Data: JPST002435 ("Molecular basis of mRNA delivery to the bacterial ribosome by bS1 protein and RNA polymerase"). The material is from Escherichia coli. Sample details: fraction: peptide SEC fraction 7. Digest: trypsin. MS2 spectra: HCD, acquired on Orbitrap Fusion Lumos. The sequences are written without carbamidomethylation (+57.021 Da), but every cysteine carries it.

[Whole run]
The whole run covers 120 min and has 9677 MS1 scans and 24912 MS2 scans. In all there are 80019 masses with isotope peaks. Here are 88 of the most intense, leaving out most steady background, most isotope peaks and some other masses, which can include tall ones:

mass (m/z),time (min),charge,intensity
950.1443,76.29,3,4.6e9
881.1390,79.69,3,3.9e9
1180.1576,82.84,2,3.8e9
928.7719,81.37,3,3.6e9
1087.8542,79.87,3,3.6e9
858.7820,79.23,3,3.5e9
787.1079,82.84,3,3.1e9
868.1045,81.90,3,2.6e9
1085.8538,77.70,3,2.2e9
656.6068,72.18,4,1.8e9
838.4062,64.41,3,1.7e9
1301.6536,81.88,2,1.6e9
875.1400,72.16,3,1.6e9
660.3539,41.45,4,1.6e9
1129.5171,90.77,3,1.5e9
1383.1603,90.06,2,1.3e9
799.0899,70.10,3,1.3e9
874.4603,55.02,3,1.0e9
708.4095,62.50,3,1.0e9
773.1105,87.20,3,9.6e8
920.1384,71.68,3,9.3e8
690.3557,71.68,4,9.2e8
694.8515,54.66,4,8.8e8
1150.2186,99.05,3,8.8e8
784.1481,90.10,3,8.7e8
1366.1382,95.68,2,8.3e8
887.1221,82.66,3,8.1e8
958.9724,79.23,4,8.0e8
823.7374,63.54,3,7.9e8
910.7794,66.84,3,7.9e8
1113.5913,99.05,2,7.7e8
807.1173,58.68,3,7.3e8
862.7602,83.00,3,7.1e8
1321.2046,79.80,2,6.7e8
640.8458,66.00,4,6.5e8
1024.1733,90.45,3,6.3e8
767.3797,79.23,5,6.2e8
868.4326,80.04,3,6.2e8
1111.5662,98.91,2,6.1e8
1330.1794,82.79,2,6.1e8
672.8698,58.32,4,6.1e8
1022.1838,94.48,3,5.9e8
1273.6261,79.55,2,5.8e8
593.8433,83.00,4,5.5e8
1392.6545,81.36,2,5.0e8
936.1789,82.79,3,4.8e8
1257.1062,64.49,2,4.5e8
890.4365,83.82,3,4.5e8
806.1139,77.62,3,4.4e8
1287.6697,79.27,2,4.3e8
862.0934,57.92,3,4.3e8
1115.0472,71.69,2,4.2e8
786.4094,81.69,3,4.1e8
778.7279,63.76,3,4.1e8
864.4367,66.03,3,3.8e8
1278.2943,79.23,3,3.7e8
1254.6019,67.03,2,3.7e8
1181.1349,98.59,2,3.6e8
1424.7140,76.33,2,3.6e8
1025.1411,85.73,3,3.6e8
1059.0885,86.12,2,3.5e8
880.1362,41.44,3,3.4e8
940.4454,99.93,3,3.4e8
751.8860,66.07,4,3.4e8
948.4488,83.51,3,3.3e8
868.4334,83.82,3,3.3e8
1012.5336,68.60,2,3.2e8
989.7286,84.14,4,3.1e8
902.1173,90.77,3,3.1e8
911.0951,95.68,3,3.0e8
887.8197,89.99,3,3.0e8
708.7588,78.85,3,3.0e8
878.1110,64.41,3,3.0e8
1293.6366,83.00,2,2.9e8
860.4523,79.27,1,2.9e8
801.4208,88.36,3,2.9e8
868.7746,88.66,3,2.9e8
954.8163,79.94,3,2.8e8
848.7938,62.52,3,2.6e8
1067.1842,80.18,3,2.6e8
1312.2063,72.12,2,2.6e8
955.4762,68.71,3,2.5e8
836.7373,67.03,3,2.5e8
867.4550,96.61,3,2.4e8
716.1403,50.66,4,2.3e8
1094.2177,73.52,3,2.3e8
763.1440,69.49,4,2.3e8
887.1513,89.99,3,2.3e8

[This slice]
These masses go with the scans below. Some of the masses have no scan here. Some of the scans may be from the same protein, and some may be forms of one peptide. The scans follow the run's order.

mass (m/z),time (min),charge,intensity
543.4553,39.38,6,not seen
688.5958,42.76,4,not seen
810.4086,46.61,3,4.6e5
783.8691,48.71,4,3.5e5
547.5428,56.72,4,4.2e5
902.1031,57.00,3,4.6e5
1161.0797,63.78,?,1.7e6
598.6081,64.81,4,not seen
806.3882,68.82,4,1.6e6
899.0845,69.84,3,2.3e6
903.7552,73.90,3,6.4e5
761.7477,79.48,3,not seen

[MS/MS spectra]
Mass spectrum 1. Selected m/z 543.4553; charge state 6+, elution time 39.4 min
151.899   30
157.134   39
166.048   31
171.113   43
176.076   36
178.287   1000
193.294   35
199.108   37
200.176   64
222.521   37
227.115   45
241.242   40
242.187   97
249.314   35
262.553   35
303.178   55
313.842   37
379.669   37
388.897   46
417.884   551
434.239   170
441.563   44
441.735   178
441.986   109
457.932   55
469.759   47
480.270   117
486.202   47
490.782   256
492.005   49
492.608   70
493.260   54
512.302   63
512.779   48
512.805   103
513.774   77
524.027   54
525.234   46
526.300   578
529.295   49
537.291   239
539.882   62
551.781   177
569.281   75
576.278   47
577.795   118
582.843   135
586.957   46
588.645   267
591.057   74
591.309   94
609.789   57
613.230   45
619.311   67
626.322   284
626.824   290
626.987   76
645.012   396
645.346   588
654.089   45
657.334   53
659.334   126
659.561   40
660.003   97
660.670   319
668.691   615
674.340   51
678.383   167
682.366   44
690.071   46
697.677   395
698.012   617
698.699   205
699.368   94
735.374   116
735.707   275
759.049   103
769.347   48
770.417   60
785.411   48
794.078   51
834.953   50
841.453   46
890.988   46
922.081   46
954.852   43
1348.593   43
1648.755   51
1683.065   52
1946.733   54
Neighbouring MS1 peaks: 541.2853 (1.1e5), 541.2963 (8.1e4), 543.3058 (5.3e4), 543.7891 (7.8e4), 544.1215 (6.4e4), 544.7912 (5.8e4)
Peak labels: y18+++ isotope 698.012, b19+++ 668.691, b18+++ isotope 645.346, b10++ 526.300, y10+++ 417.884, b18+++ 645.012, y18+++ 697.677, y10++ isotope 626.824, y10++ 626.322, y19+++ isotope 735.707, b9++ 490.782, b8++ 434.239, b11++ 582.843, y17+++ 659.334, y9++ 577.795, y19+++ 735.374, y20+++ 759.049, y4 569.281, b7 770.417, y2 303.178, b6 657.334, b11+++ 388.897, y5 682.366, y11+++ 441.563
Leading candidate: RADEGKLPLALDSRPPSEAPEETLLHEQR isolated at M+1
Confidence: 90%
From: Probable pyruvate-flavodoxin oxidoreductase (ydbK, P52647)

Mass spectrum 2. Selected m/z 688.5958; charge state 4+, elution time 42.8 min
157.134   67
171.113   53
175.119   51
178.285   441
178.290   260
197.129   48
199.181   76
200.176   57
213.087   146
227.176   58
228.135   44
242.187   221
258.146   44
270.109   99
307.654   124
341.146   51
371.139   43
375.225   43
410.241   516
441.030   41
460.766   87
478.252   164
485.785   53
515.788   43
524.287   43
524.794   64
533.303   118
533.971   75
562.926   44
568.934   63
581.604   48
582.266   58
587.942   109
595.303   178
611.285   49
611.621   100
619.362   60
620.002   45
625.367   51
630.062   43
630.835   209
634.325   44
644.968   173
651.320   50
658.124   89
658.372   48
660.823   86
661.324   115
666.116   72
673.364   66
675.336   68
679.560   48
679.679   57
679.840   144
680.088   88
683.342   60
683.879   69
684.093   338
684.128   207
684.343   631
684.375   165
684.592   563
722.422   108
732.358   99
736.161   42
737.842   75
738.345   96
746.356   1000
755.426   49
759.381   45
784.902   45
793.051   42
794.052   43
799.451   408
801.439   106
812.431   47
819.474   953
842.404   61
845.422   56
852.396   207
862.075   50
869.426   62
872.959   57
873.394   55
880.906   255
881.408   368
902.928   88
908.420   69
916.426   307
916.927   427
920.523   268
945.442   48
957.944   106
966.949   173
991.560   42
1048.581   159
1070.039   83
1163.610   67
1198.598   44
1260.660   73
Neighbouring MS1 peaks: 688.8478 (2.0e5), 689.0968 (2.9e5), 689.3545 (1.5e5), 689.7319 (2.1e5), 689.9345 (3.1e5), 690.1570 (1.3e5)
Peak labels: b13++ 746.356, y7 819.474, p-NH3++++ 684.343, p-NH3++++ isotope 684.592, y7++ 410.241, b17++ isotope 916.927, b16++ isotope 881.408, p-H2O++++ 684.093, b17++ 916.426, y8 920.523, b16++ 880.906, y12++ 630.835, b15++ 852.396, b10++ 595.303, b18+++ 644.968, b18++ 966.949, b8++ 478.252, y10 1048.581, int. PD 213.087, b5++ 307.654, b11++ isotope 661.324, y6 722.422, b18-H2O++ 957.944, b17+++ isotope 611.621, int. PDG 270.109, b13-NH3++ isotope 738.345, y8++ 460.766, b11++ 660.823, int. II-CO 199.181, b13-NH3++ 737.842, y12 1260.660, y11 1163.610, int. PPHIVE 673.364, y10++ 524.794, int. II 227.176, int. PDGA 341.146, y5 625.367, b17+++ 611.285, y2-H2O 258.146, y10-H2O++ 515.788, y3 375.225, b22+++ 793.051, y9 991.560
Leading candidate: RRGEDIIDFSMGNPDGATPPHIVEK
Confidence: 99%
From: Glutamate-pyruvate aminotransferase AlaC (alaC, P77434)

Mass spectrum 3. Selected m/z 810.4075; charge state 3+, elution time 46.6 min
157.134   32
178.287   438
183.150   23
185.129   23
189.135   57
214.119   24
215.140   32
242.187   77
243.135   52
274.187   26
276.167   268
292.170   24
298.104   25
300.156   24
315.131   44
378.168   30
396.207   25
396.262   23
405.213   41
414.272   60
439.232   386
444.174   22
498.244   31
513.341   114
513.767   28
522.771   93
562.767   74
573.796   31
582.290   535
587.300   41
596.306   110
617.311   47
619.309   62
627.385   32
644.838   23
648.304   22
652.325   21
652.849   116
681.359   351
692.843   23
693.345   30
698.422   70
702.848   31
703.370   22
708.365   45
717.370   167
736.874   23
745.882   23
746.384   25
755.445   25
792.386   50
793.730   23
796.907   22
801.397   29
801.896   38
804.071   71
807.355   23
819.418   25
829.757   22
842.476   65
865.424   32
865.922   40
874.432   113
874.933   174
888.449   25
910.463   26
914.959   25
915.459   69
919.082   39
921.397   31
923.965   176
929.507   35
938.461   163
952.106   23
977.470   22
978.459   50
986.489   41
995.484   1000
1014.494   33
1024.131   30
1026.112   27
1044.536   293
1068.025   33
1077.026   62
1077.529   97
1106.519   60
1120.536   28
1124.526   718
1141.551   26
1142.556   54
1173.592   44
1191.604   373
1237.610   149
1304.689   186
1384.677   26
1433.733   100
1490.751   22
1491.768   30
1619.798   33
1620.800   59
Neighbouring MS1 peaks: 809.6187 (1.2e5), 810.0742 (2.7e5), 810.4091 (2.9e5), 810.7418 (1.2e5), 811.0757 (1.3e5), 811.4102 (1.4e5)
Peak labels: no assignments
Leading candidate: unknown

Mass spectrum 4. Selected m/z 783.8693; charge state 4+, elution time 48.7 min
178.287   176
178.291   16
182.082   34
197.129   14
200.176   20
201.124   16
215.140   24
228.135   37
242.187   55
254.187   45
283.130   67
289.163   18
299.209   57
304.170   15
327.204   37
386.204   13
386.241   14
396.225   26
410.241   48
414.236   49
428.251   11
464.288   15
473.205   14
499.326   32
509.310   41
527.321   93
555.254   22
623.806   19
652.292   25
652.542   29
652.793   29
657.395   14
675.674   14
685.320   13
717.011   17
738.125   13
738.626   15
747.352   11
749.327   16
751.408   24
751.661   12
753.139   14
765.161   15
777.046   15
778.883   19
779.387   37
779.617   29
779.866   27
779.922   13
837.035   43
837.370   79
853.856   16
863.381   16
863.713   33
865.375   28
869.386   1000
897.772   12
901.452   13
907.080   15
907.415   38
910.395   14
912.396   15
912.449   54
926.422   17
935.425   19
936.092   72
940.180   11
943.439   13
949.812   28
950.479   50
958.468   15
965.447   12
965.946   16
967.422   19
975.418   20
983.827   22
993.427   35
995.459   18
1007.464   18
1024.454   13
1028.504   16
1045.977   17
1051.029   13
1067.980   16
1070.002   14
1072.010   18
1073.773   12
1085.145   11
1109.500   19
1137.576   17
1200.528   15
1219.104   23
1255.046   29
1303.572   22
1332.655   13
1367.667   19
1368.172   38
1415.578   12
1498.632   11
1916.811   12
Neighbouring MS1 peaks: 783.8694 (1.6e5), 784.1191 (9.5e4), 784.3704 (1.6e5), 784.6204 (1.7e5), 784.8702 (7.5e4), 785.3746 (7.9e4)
Peak labels: y23+++ 869.386, b6 527.321, y22+++ isotope 837.370, y25+++ 936.092, a4 299.209, b5 414.236, y22+++ 837.035, b6-H2O 509.310, y24+++ isotope 907.415, b3 228.135, b4 327.204, a6 499.326, p-NH3++++ 779.617, y22++ 1255.046, p-NH3++++ isotope 779.866, b5-H2O 396.225, y23++ 1303.572, y9++ 555.254, y9 1109.500, y17++ 967.422, y8 995.459, y2 289.163, y15++ 853.856, int. SL 201.124, y24+++ 907.080, int. PPYD 473.205, a5 386.241, y16++ 910.395, y17-NH3 1916.811, int. SLNL 428.251
Leading candidate: IGGVSLPPYDSLNLGAHCGDNPDHVEENR
Confidence: 90%
From: Purine nucleoside phosphorylase YfiH (yfiH, P33644)

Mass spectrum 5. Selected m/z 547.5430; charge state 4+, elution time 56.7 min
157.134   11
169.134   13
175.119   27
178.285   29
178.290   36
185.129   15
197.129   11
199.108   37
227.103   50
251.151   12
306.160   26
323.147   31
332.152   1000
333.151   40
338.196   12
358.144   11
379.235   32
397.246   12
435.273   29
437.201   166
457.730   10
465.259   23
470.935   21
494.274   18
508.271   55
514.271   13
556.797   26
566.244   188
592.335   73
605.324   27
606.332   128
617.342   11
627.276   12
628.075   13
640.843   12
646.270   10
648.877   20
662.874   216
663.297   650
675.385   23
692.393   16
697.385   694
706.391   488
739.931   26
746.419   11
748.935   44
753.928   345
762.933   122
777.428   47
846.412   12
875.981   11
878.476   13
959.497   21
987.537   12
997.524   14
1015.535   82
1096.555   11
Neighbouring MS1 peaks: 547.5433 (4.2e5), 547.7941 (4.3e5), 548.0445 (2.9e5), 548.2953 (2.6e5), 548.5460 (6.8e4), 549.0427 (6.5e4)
Peak labels: y5++ 332.152, b13-H2O++ 697.385, y5 663.297, b13++ 706.391, b14-H2O++ 753.928, b12++ 662.874, y4 566.244, y3 437.201, b11++ 606.332, b14++ 762.933, b9 1015.535, b9++ 508.271, int. PE 227.103, b7 777.428, int. PE-CO 199.108, y5-H2O++ 323.147, b4 435.273, y1 175.119, y2 306.160, b10++ 556.797, b2 185.129, b9-H2O 997.524, b8 878.476, int. PV-CO 169.134, int. PVLS 397.246, a9 987.537, int. IH 251.151, int. PV 197.129, b16++ 875.981, a2 157.134, int. PEM 358.144, y5-NH3 646.270
Leading candidate: IAIHLNDTHPVLSIPEMMR
Confidence: 99%
From: Glycogen phosphorylase (glgP, P0AC86)

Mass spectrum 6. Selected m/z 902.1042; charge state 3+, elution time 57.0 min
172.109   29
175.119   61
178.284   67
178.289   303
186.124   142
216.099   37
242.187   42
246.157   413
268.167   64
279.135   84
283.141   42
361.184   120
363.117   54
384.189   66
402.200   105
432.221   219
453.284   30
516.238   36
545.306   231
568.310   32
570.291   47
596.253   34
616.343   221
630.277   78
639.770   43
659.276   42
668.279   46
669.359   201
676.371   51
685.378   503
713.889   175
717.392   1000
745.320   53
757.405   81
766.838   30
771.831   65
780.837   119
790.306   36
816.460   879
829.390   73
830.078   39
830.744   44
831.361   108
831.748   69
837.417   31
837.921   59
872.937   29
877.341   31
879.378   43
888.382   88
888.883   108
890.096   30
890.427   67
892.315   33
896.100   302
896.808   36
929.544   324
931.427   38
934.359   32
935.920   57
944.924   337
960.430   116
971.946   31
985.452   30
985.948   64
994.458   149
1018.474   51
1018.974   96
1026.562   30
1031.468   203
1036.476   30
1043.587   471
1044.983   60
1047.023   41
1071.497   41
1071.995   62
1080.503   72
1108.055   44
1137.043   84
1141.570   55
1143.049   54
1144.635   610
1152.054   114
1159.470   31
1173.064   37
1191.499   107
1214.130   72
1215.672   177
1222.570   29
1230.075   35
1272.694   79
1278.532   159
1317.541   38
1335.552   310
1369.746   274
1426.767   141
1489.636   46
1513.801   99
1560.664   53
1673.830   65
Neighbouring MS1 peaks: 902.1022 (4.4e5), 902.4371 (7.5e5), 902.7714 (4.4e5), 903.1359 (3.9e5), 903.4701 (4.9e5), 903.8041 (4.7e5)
Peak labels: y7 717.392, y8 816.460, y11 1144.635, y14++ 685.378, y10 1043.587, y2 246.157, b19++ 944.924, y9 929.544, b13 1335.552, p-H2O+++ 896.100, y14 1369.746, y5 545.306, y6 616.343, y4 432.221, b10 1031.468, b7 669.359, y12 1215.672, y15++ 713.889, b12 1278.532, b20++ 994.458, int. GK 186.124, y15 1426.767, y3 361.184, b16++ 780.837, b9 960.430, y23++ 1152.054, b18++ isotope 888.883, b17++ 831.361, b11 1191.499, b4 402.200, y16 1513.801, y20++ isotope 1018.974, b18++ 888.382, b23++ 1137.043, y16++ 757.405, y13 1272.694, int. PAVCMA 630.277, b8 829.390, b22++ 1080.503, b4-H2O 384.189, b16-H2O++ 771.831, y17 1673.830, int. PAV 268.167, b20-NH3++ 985.948, b22-NH3++ 1071.995, y1 175.119, b21++ 1044.983, y17++ isotope 837.921, b19-H2O++ 935.920, int. CMA 363.117, y23-H2O++ 1143.049, b16 1560.664, b15++ 745.320, y20++ 1018.474, y14-H2O++ 676.371, b6 570.291, b15 1489.636, b13++ 668.279, b18-H2O++ 879.378, b12++ 639.770, b13-H2O++ 659.276, int. GPGA 283.141, b22-H2O++ 1071.497, y25+++ 830.078, b13-H2O 1317.541, int. TN 216.099, b10++ 516.238, b25++ 1230.075, b11++ 596.253, y17++ 837.417, b20-H2O++ 985.452, b21-NH3++ 1036.476, y10-NH3 1026.562, y18++ 872.937
Leading candidate: TDGKPAVCMACSGPGATNLVTAIADAR
Confidence: 99%
From: Acetolactate synthase isozyme 1 large subunit (ilvB, P08142)

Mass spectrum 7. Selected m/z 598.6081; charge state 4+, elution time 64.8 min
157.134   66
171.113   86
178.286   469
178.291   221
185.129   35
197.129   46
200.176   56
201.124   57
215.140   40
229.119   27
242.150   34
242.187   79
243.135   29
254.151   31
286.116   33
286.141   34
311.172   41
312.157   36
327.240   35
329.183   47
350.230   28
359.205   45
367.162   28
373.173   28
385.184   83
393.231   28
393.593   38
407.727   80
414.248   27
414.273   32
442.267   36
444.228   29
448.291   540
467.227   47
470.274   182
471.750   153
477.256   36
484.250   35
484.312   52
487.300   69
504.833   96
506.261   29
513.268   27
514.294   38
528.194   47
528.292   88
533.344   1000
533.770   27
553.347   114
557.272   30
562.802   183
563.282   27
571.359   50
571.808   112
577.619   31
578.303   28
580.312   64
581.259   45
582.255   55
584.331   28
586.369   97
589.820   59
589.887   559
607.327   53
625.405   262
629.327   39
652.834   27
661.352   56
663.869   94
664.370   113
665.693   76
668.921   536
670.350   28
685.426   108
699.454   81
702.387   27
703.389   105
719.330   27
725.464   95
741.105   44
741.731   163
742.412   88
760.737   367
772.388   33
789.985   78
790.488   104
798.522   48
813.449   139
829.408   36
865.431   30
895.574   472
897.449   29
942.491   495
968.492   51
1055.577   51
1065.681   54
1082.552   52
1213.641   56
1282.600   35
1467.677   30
Peak labels: y10++ 533.344, y11++ 589.887, y8++ 448.291, y13++ 668.921, b9 942.491, y8 895.574, y12++ 625.405, b11-H2O++ 562.802, y4-NH3 470.274, b9++ 471.750, b8 813.449, b13++ isotope 664.370, b11++ 571.808, y15++ isotope 790.488, y5 586.369, y9++ 504.833, y14++ 725.464, b13++ 663.869, b10++ 528.292, b7 742.412, b2 171.113, y6 699.454, y15++ 789.985, y4 487.300, int. LA-CO 157.134, int. LS 201.124, b12 1213.641, y10 1065.681, b12++ 607.327, b10 1055.577, y7 798.522, int. SALG 329.183, int. PV 197.129, y3 359.205, y21+++ 741.105, int. EI-CO 215.140, b6 629.327, y11+++ 393.593, int. LA 185.129, int. QL 242.150, int. EI 243.135, y6++ 350.230, b4 373.173
Leading candidate: GLSDKQLAEISALGLPVIVKPSR
Confidence: 99%
From: D-alanine--D-alanine ligase B (ddlB, Q8X9Y6)

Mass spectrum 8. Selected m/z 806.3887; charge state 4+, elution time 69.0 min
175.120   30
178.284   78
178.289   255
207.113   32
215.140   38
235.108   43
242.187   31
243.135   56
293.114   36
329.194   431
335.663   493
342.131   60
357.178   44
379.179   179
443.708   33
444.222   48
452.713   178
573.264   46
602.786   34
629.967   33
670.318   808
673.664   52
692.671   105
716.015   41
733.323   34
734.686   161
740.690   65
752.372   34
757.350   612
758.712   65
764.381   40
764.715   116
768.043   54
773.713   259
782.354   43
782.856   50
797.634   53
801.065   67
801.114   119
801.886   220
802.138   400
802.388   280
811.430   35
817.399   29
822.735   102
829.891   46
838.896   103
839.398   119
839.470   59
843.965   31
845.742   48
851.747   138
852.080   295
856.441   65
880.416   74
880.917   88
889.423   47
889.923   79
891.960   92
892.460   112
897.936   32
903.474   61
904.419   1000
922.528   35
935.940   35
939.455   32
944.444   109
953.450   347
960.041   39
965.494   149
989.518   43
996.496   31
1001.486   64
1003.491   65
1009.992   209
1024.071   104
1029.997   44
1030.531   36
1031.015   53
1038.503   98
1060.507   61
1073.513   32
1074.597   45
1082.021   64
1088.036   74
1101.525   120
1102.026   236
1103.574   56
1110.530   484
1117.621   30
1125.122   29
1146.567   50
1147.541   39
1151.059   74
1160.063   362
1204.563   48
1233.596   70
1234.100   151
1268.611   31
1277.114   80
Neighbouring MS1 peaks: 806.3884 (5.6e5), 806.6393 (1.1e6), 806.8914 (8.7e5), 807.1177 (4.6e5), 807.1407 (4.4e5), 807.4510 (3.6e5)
Peak labels: y8 904.419, y6 670.318, y7 757.350, y6++ 335.663, b19++ 1110.530, y3 329.194, p-NH3++++ 802.138, b20++ 1160.063, b15++ 953.450, b22+++ isotope 852.080, p-NH3++++ isotope 802.388, b20+++ 773.713, b19-NH3++ 1102.026, p-H2O++++ 801.886, b16++ 1009.992, y7++ 379.179, y8++ 452.713, b21++ isotope 1234.100, b22+++ 851.747, b19-H2O++ 1101.525, b13++ isotope 839.398, b15-H2O++ 944.444, b17+++ 692.671, b13++ 838.896, b21+++ 822.735, b17++ 1038.503, b14-H2O++ isotope 880.917, b22++ 1277.114, b14++ isotope 889.923, b14-H2O++ 880.416, b20-H2O++ 1151.059, b21++ 1233.596, b19+++ 740.690, y9 1003.491, b18++ 1082.021, b16-NH3++ 1001.486, y10 1060.507, int. PED 342.131, int. EL 243.135, b16+++ 673.664, b12++ isotope 782.856, y12 1204.563, y4 444.222, b14++ 889.423, b13-H2O++ 829.891, y5 573.264, b17-NH3++ 1029.997, b12++ 782.354, int. FS 235.108, y11 1147.541, int. LT 215.140, b2 293.114, y12++ 602.786, y8-H2O++ 443.708, b18-NH3++ 1073.513, int. FS-CO 207.113, b22-NH3++ 1268.611, y1 175.120
Leading candidate: EYYEKDEELHQVLTQIGSGVFSPEDPGR
Confidence: 99%
From: Glycogen phosphorylase (glgP, P0AC86)

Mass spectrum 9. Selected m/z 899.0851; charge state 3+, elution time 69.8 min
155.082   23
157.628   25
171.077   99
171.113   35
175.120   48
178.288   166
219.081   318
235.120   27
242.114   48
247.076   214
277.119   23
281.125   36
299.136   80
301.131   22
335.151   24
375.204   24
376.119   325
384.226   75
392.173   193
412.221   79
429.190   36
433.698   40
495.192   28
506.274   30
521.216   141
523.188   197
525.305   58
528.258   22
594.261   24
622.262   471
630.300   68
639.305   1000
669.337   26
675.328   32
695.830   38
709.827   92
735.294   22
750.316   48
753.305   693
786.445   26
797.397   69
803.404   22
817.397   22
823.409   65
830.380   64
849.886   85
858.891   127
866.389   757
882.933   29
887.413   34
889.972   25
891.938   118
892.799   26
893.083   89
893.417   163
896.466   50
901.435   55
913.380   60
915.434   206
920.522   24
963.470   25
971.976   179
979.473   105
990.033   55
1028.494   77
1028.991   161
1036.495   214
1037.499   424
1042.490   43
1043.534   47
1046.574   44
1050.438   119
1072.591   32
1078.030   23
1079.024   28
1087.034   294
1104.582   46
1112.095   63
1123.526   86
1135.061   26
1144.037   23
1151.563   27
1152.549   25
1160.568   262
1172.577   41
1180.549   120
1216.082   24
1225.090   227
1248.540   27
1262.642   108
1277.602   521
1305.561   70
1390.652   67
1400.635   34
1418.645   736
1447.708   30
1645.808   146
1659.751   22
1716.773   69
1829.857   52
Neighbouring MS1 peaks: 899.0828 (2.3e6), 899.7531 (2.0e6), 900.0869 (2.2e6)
Peak labels: y12++ 639.305, y7 866.389, b12 1418.645, y6 753.305, y12 1277.602, b5 622.262, b19++ 1037.499, b3 376.119, a2 219.081, y20++ 1087.034, y21++ 1160.568, y22++ 1225.090, y9 1036.495, b2 247.076, b17++ 915.434, b4 523.188, y3 392.173, b18++ 971.976, p-NH3+++ 893.417, b19-NH3++ 1028.991, y16 1645.808, y4 521.216, b16++ 858.891, y11 1180.549, b8 1050.438, y17++ 891.938, y8 979.473, b12++ 709.827, p-H2O+++ 893.083, y10 1123.526, b16-H2O++ 849.886, int. PGSG 299.136, int. PGSGI 412.221, b19-H2O++ 1028.494, b11 1305.561, b16 1716.773, y12-H2O++ 630.300, a12 1390.652, y16++ 823.409, b15++ 830.380, b7 913.380, int. PGSGIL 525.305, b17 1829.857, y1 175.120, int. PGS 242.114, b6 750.316, y7++ 433.698, int. QYH 429.190, int. GL 171.113, b12-H2O 1400.635, y14 1447.708, y17-H2O++ 882.933, b20-H2O++ 1079.024, a4 495.192, int. HP 235.120, b10 1248.540, y21-H2O++ 1151.563, b21++ 1152.549, b18-NH3++ 963.470, a5 594.261, y2 335.151, int. FVQ 375.204, y22-H2O++ 1216.082, int. EF 277.119, int. PG 155.082, b21-NH3++ 1144.037, y20-H2O++ 1078.030, b15 1659.751, y6-H2O 735.294, int. YH 301.131, int. VQYH 528.258
Leading candidate: DMEFVQYHPTGLPGSGILMTEGCR
Confidence: 99%
From: Fumarate reductase flavoprotein subunit (frdA, P00363)

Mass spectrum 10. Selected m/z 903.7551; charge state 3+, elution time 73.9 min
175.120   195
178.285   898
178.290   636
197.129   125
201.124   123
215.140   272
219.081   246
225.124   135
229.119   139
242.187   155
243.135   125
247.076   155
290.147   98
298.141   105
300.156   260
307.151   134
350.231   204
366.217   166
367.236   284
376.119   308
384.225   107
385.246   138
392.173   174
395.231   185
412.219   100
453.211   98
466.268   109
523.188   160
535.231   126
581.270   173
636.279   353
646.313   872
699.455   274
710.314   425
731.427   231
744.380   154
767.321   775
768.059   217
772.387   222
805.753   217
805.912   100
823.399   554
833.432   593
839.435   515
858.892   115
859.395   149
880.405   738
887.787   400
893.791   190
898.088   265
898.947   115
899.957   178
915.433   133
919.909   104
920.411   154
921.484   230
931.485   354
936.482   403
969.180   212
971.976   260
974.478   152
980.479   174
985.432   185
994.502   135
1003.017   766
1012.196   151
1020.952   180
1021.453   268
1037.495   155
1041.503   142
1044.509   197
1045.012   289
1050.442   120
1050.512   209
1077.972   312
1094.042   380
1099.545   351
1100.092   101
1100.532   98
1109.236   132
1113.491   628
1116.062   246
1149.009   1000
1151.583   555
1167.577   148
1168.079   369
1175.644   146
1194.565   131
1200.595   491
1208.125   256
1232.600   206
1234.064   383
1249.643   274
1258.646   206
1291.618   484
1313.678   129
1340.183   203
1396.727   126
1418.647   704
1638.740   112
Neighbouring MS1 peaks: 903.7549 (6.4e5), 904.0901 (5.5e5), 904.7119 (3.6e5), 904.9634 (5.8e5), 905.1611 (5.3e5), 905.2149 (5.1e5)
Relative to scan 9, the neutral mass is about 14.01 Da heavier. The peaks in common include scan 9's b8, b12, b16++, b17++, b18++, b19++, y1 and y3. Shifted by that mass: scan 9's y4 to 535.231, y6 to 767.321, y7 to 880.405, y9 to 1050.512, y11 to 1194.565.
Peak labels: y12++ 646.313, y6 767.321, y7 880.405, b12 1418.647, y12 1291.618, y20++ 1094.042, y21++ isotope 1168.079, y5 636.279, b3 376.119, y19++ isotope 1045.012, p-NH3+++ 898.088, b18++ 971.976, a2 219.081, y9 1050.512, y19++ 1044.509, y1 175.120, y18++ 980.479, y3 392.173, b4 523.188, b2 247.076, b19++ 1037.495, b16++ isotope 859.395, y21++ 1167.577, b17++ 915.433, y11 1194.565, y4 535.231, b8 1050.442, y17++ 898.947, b16++ 858.892, int. PTGLP 466.268, int. PGSGI 412.219
Leading candidate: DMEFVQYHPTGLPGSGILMTE[Methyl]GCR
Confidence: 90%
From: Fumarate reductase flavoprotein subunit (frdA, P00363)

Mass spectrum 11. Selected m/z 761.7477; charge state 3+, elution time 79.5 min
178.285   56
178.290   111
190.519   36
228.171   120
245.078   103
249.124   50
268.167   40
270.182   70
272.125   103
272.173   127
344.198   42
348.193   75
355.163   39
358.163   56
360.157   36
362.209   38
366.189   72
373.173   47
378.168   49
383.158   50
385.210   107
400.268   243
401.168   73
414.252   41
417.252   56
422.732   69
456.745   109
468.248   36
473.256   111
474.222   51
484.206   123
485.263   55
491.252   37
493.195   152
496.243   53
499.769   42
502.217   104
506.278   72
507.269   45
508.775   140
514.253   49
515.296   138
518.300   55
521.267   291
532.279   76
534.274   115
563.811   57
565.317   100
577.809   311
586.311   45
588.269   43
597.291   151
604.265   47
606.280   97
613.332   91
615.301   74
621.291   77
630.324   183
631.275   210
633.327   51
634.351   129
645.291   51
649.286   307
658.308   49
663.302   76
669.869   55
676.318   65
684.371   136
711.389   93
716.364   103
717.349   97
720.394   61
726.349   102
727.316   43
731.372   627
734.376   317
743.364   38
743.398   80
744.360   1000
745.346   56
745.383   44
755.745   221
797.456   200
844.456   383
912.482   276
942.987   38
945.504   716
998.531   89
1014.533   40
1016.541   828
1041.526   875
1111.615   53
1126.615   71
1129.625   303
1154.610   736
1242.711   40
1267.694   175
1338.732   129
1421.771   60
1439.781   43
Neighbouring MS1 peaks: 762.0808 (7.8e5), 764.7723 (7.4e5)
Peak labels: b9 1041.526, y9 1016.541, b10 1154.610, y8 945.504, y6 731.372, y7 844.456, b10++ 577.809, y10 1129.625, b9++ 521.267, b8 912.482, y3 400.268, p-H2O+++ 755.745, b7 797.456, y5 630.324, b11 1267.694, y9++ 508.775, y4 515.296, b6 684.371, b11++ 634.351, b12 1338.732, y2 272.173, y8++ 473.256, b8++ 456.745, int. DE 245.078, y10++ 565.317, b13-H2O++ 711.389, b5 613.332, y9-H2O 998.531, y6++ 366.189, a10 1126.615, y7++ 422.732, b13++ 720.394, b13-H2O 1421.771, int. DIE 358.163, b12++ 669.869, y10-H2O 1111.615, b13 1439.781, y9-H2O++ 499.769, y18++ 1014.533, y11 1242.711
Leading candidate: VRDIEALDELLATLTDDKPR
Confidence: 99%
From: 7-carboxy-7-deazaguanine synthase (queE, P64555)

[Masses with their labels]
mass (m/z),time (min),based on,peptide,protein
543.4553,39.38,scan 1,RADEGKLPLALDSRPPSEAPEETLLHEQR isolated at M+1,ydbK
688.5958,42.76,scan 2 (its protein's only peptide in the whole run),RRGEDIIDFSMGNPDGATPPHIVEK,alaC (rests on one peptide)
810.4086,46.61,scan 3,unlabelled,-
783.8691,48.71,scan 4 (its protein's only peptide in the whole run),IGGVSLPPYDSLNLGAHCGDNPDHVEENR,yfiH (rests on one peptide)
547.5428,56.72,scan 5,IAIHLNDTHPVLSIPEMMR,glgP
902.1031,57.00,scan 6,TDGKPAVCMACSGPGATNLVTAIADAR,ilvB
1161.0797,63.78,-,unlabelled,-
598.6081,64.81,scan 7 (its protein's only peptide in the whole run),GLSDKQLAEISALGLPVIVKPSR,ddlB (rests on one peptide)
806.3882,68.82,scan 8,EYYEKDEELHQVLTQIGSGVFSPEDPGR,glgP
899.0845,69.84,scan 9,DMEFVQYHPTGLPGSGILMTEGCR,frdA
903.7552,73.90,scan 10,DMEFVQYHPTGLPGSGILMTE[Methyl]GCR,frdA
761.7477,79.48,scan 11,VRDIEALDELLATLTDDKPR,queE

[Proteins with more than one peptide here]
- Scans 5 and 8: 2 peptides of Glycogen phosphorylase (glgP, P0AC86). These scans cover residues 315-333 and 712-739 of its 815 residues.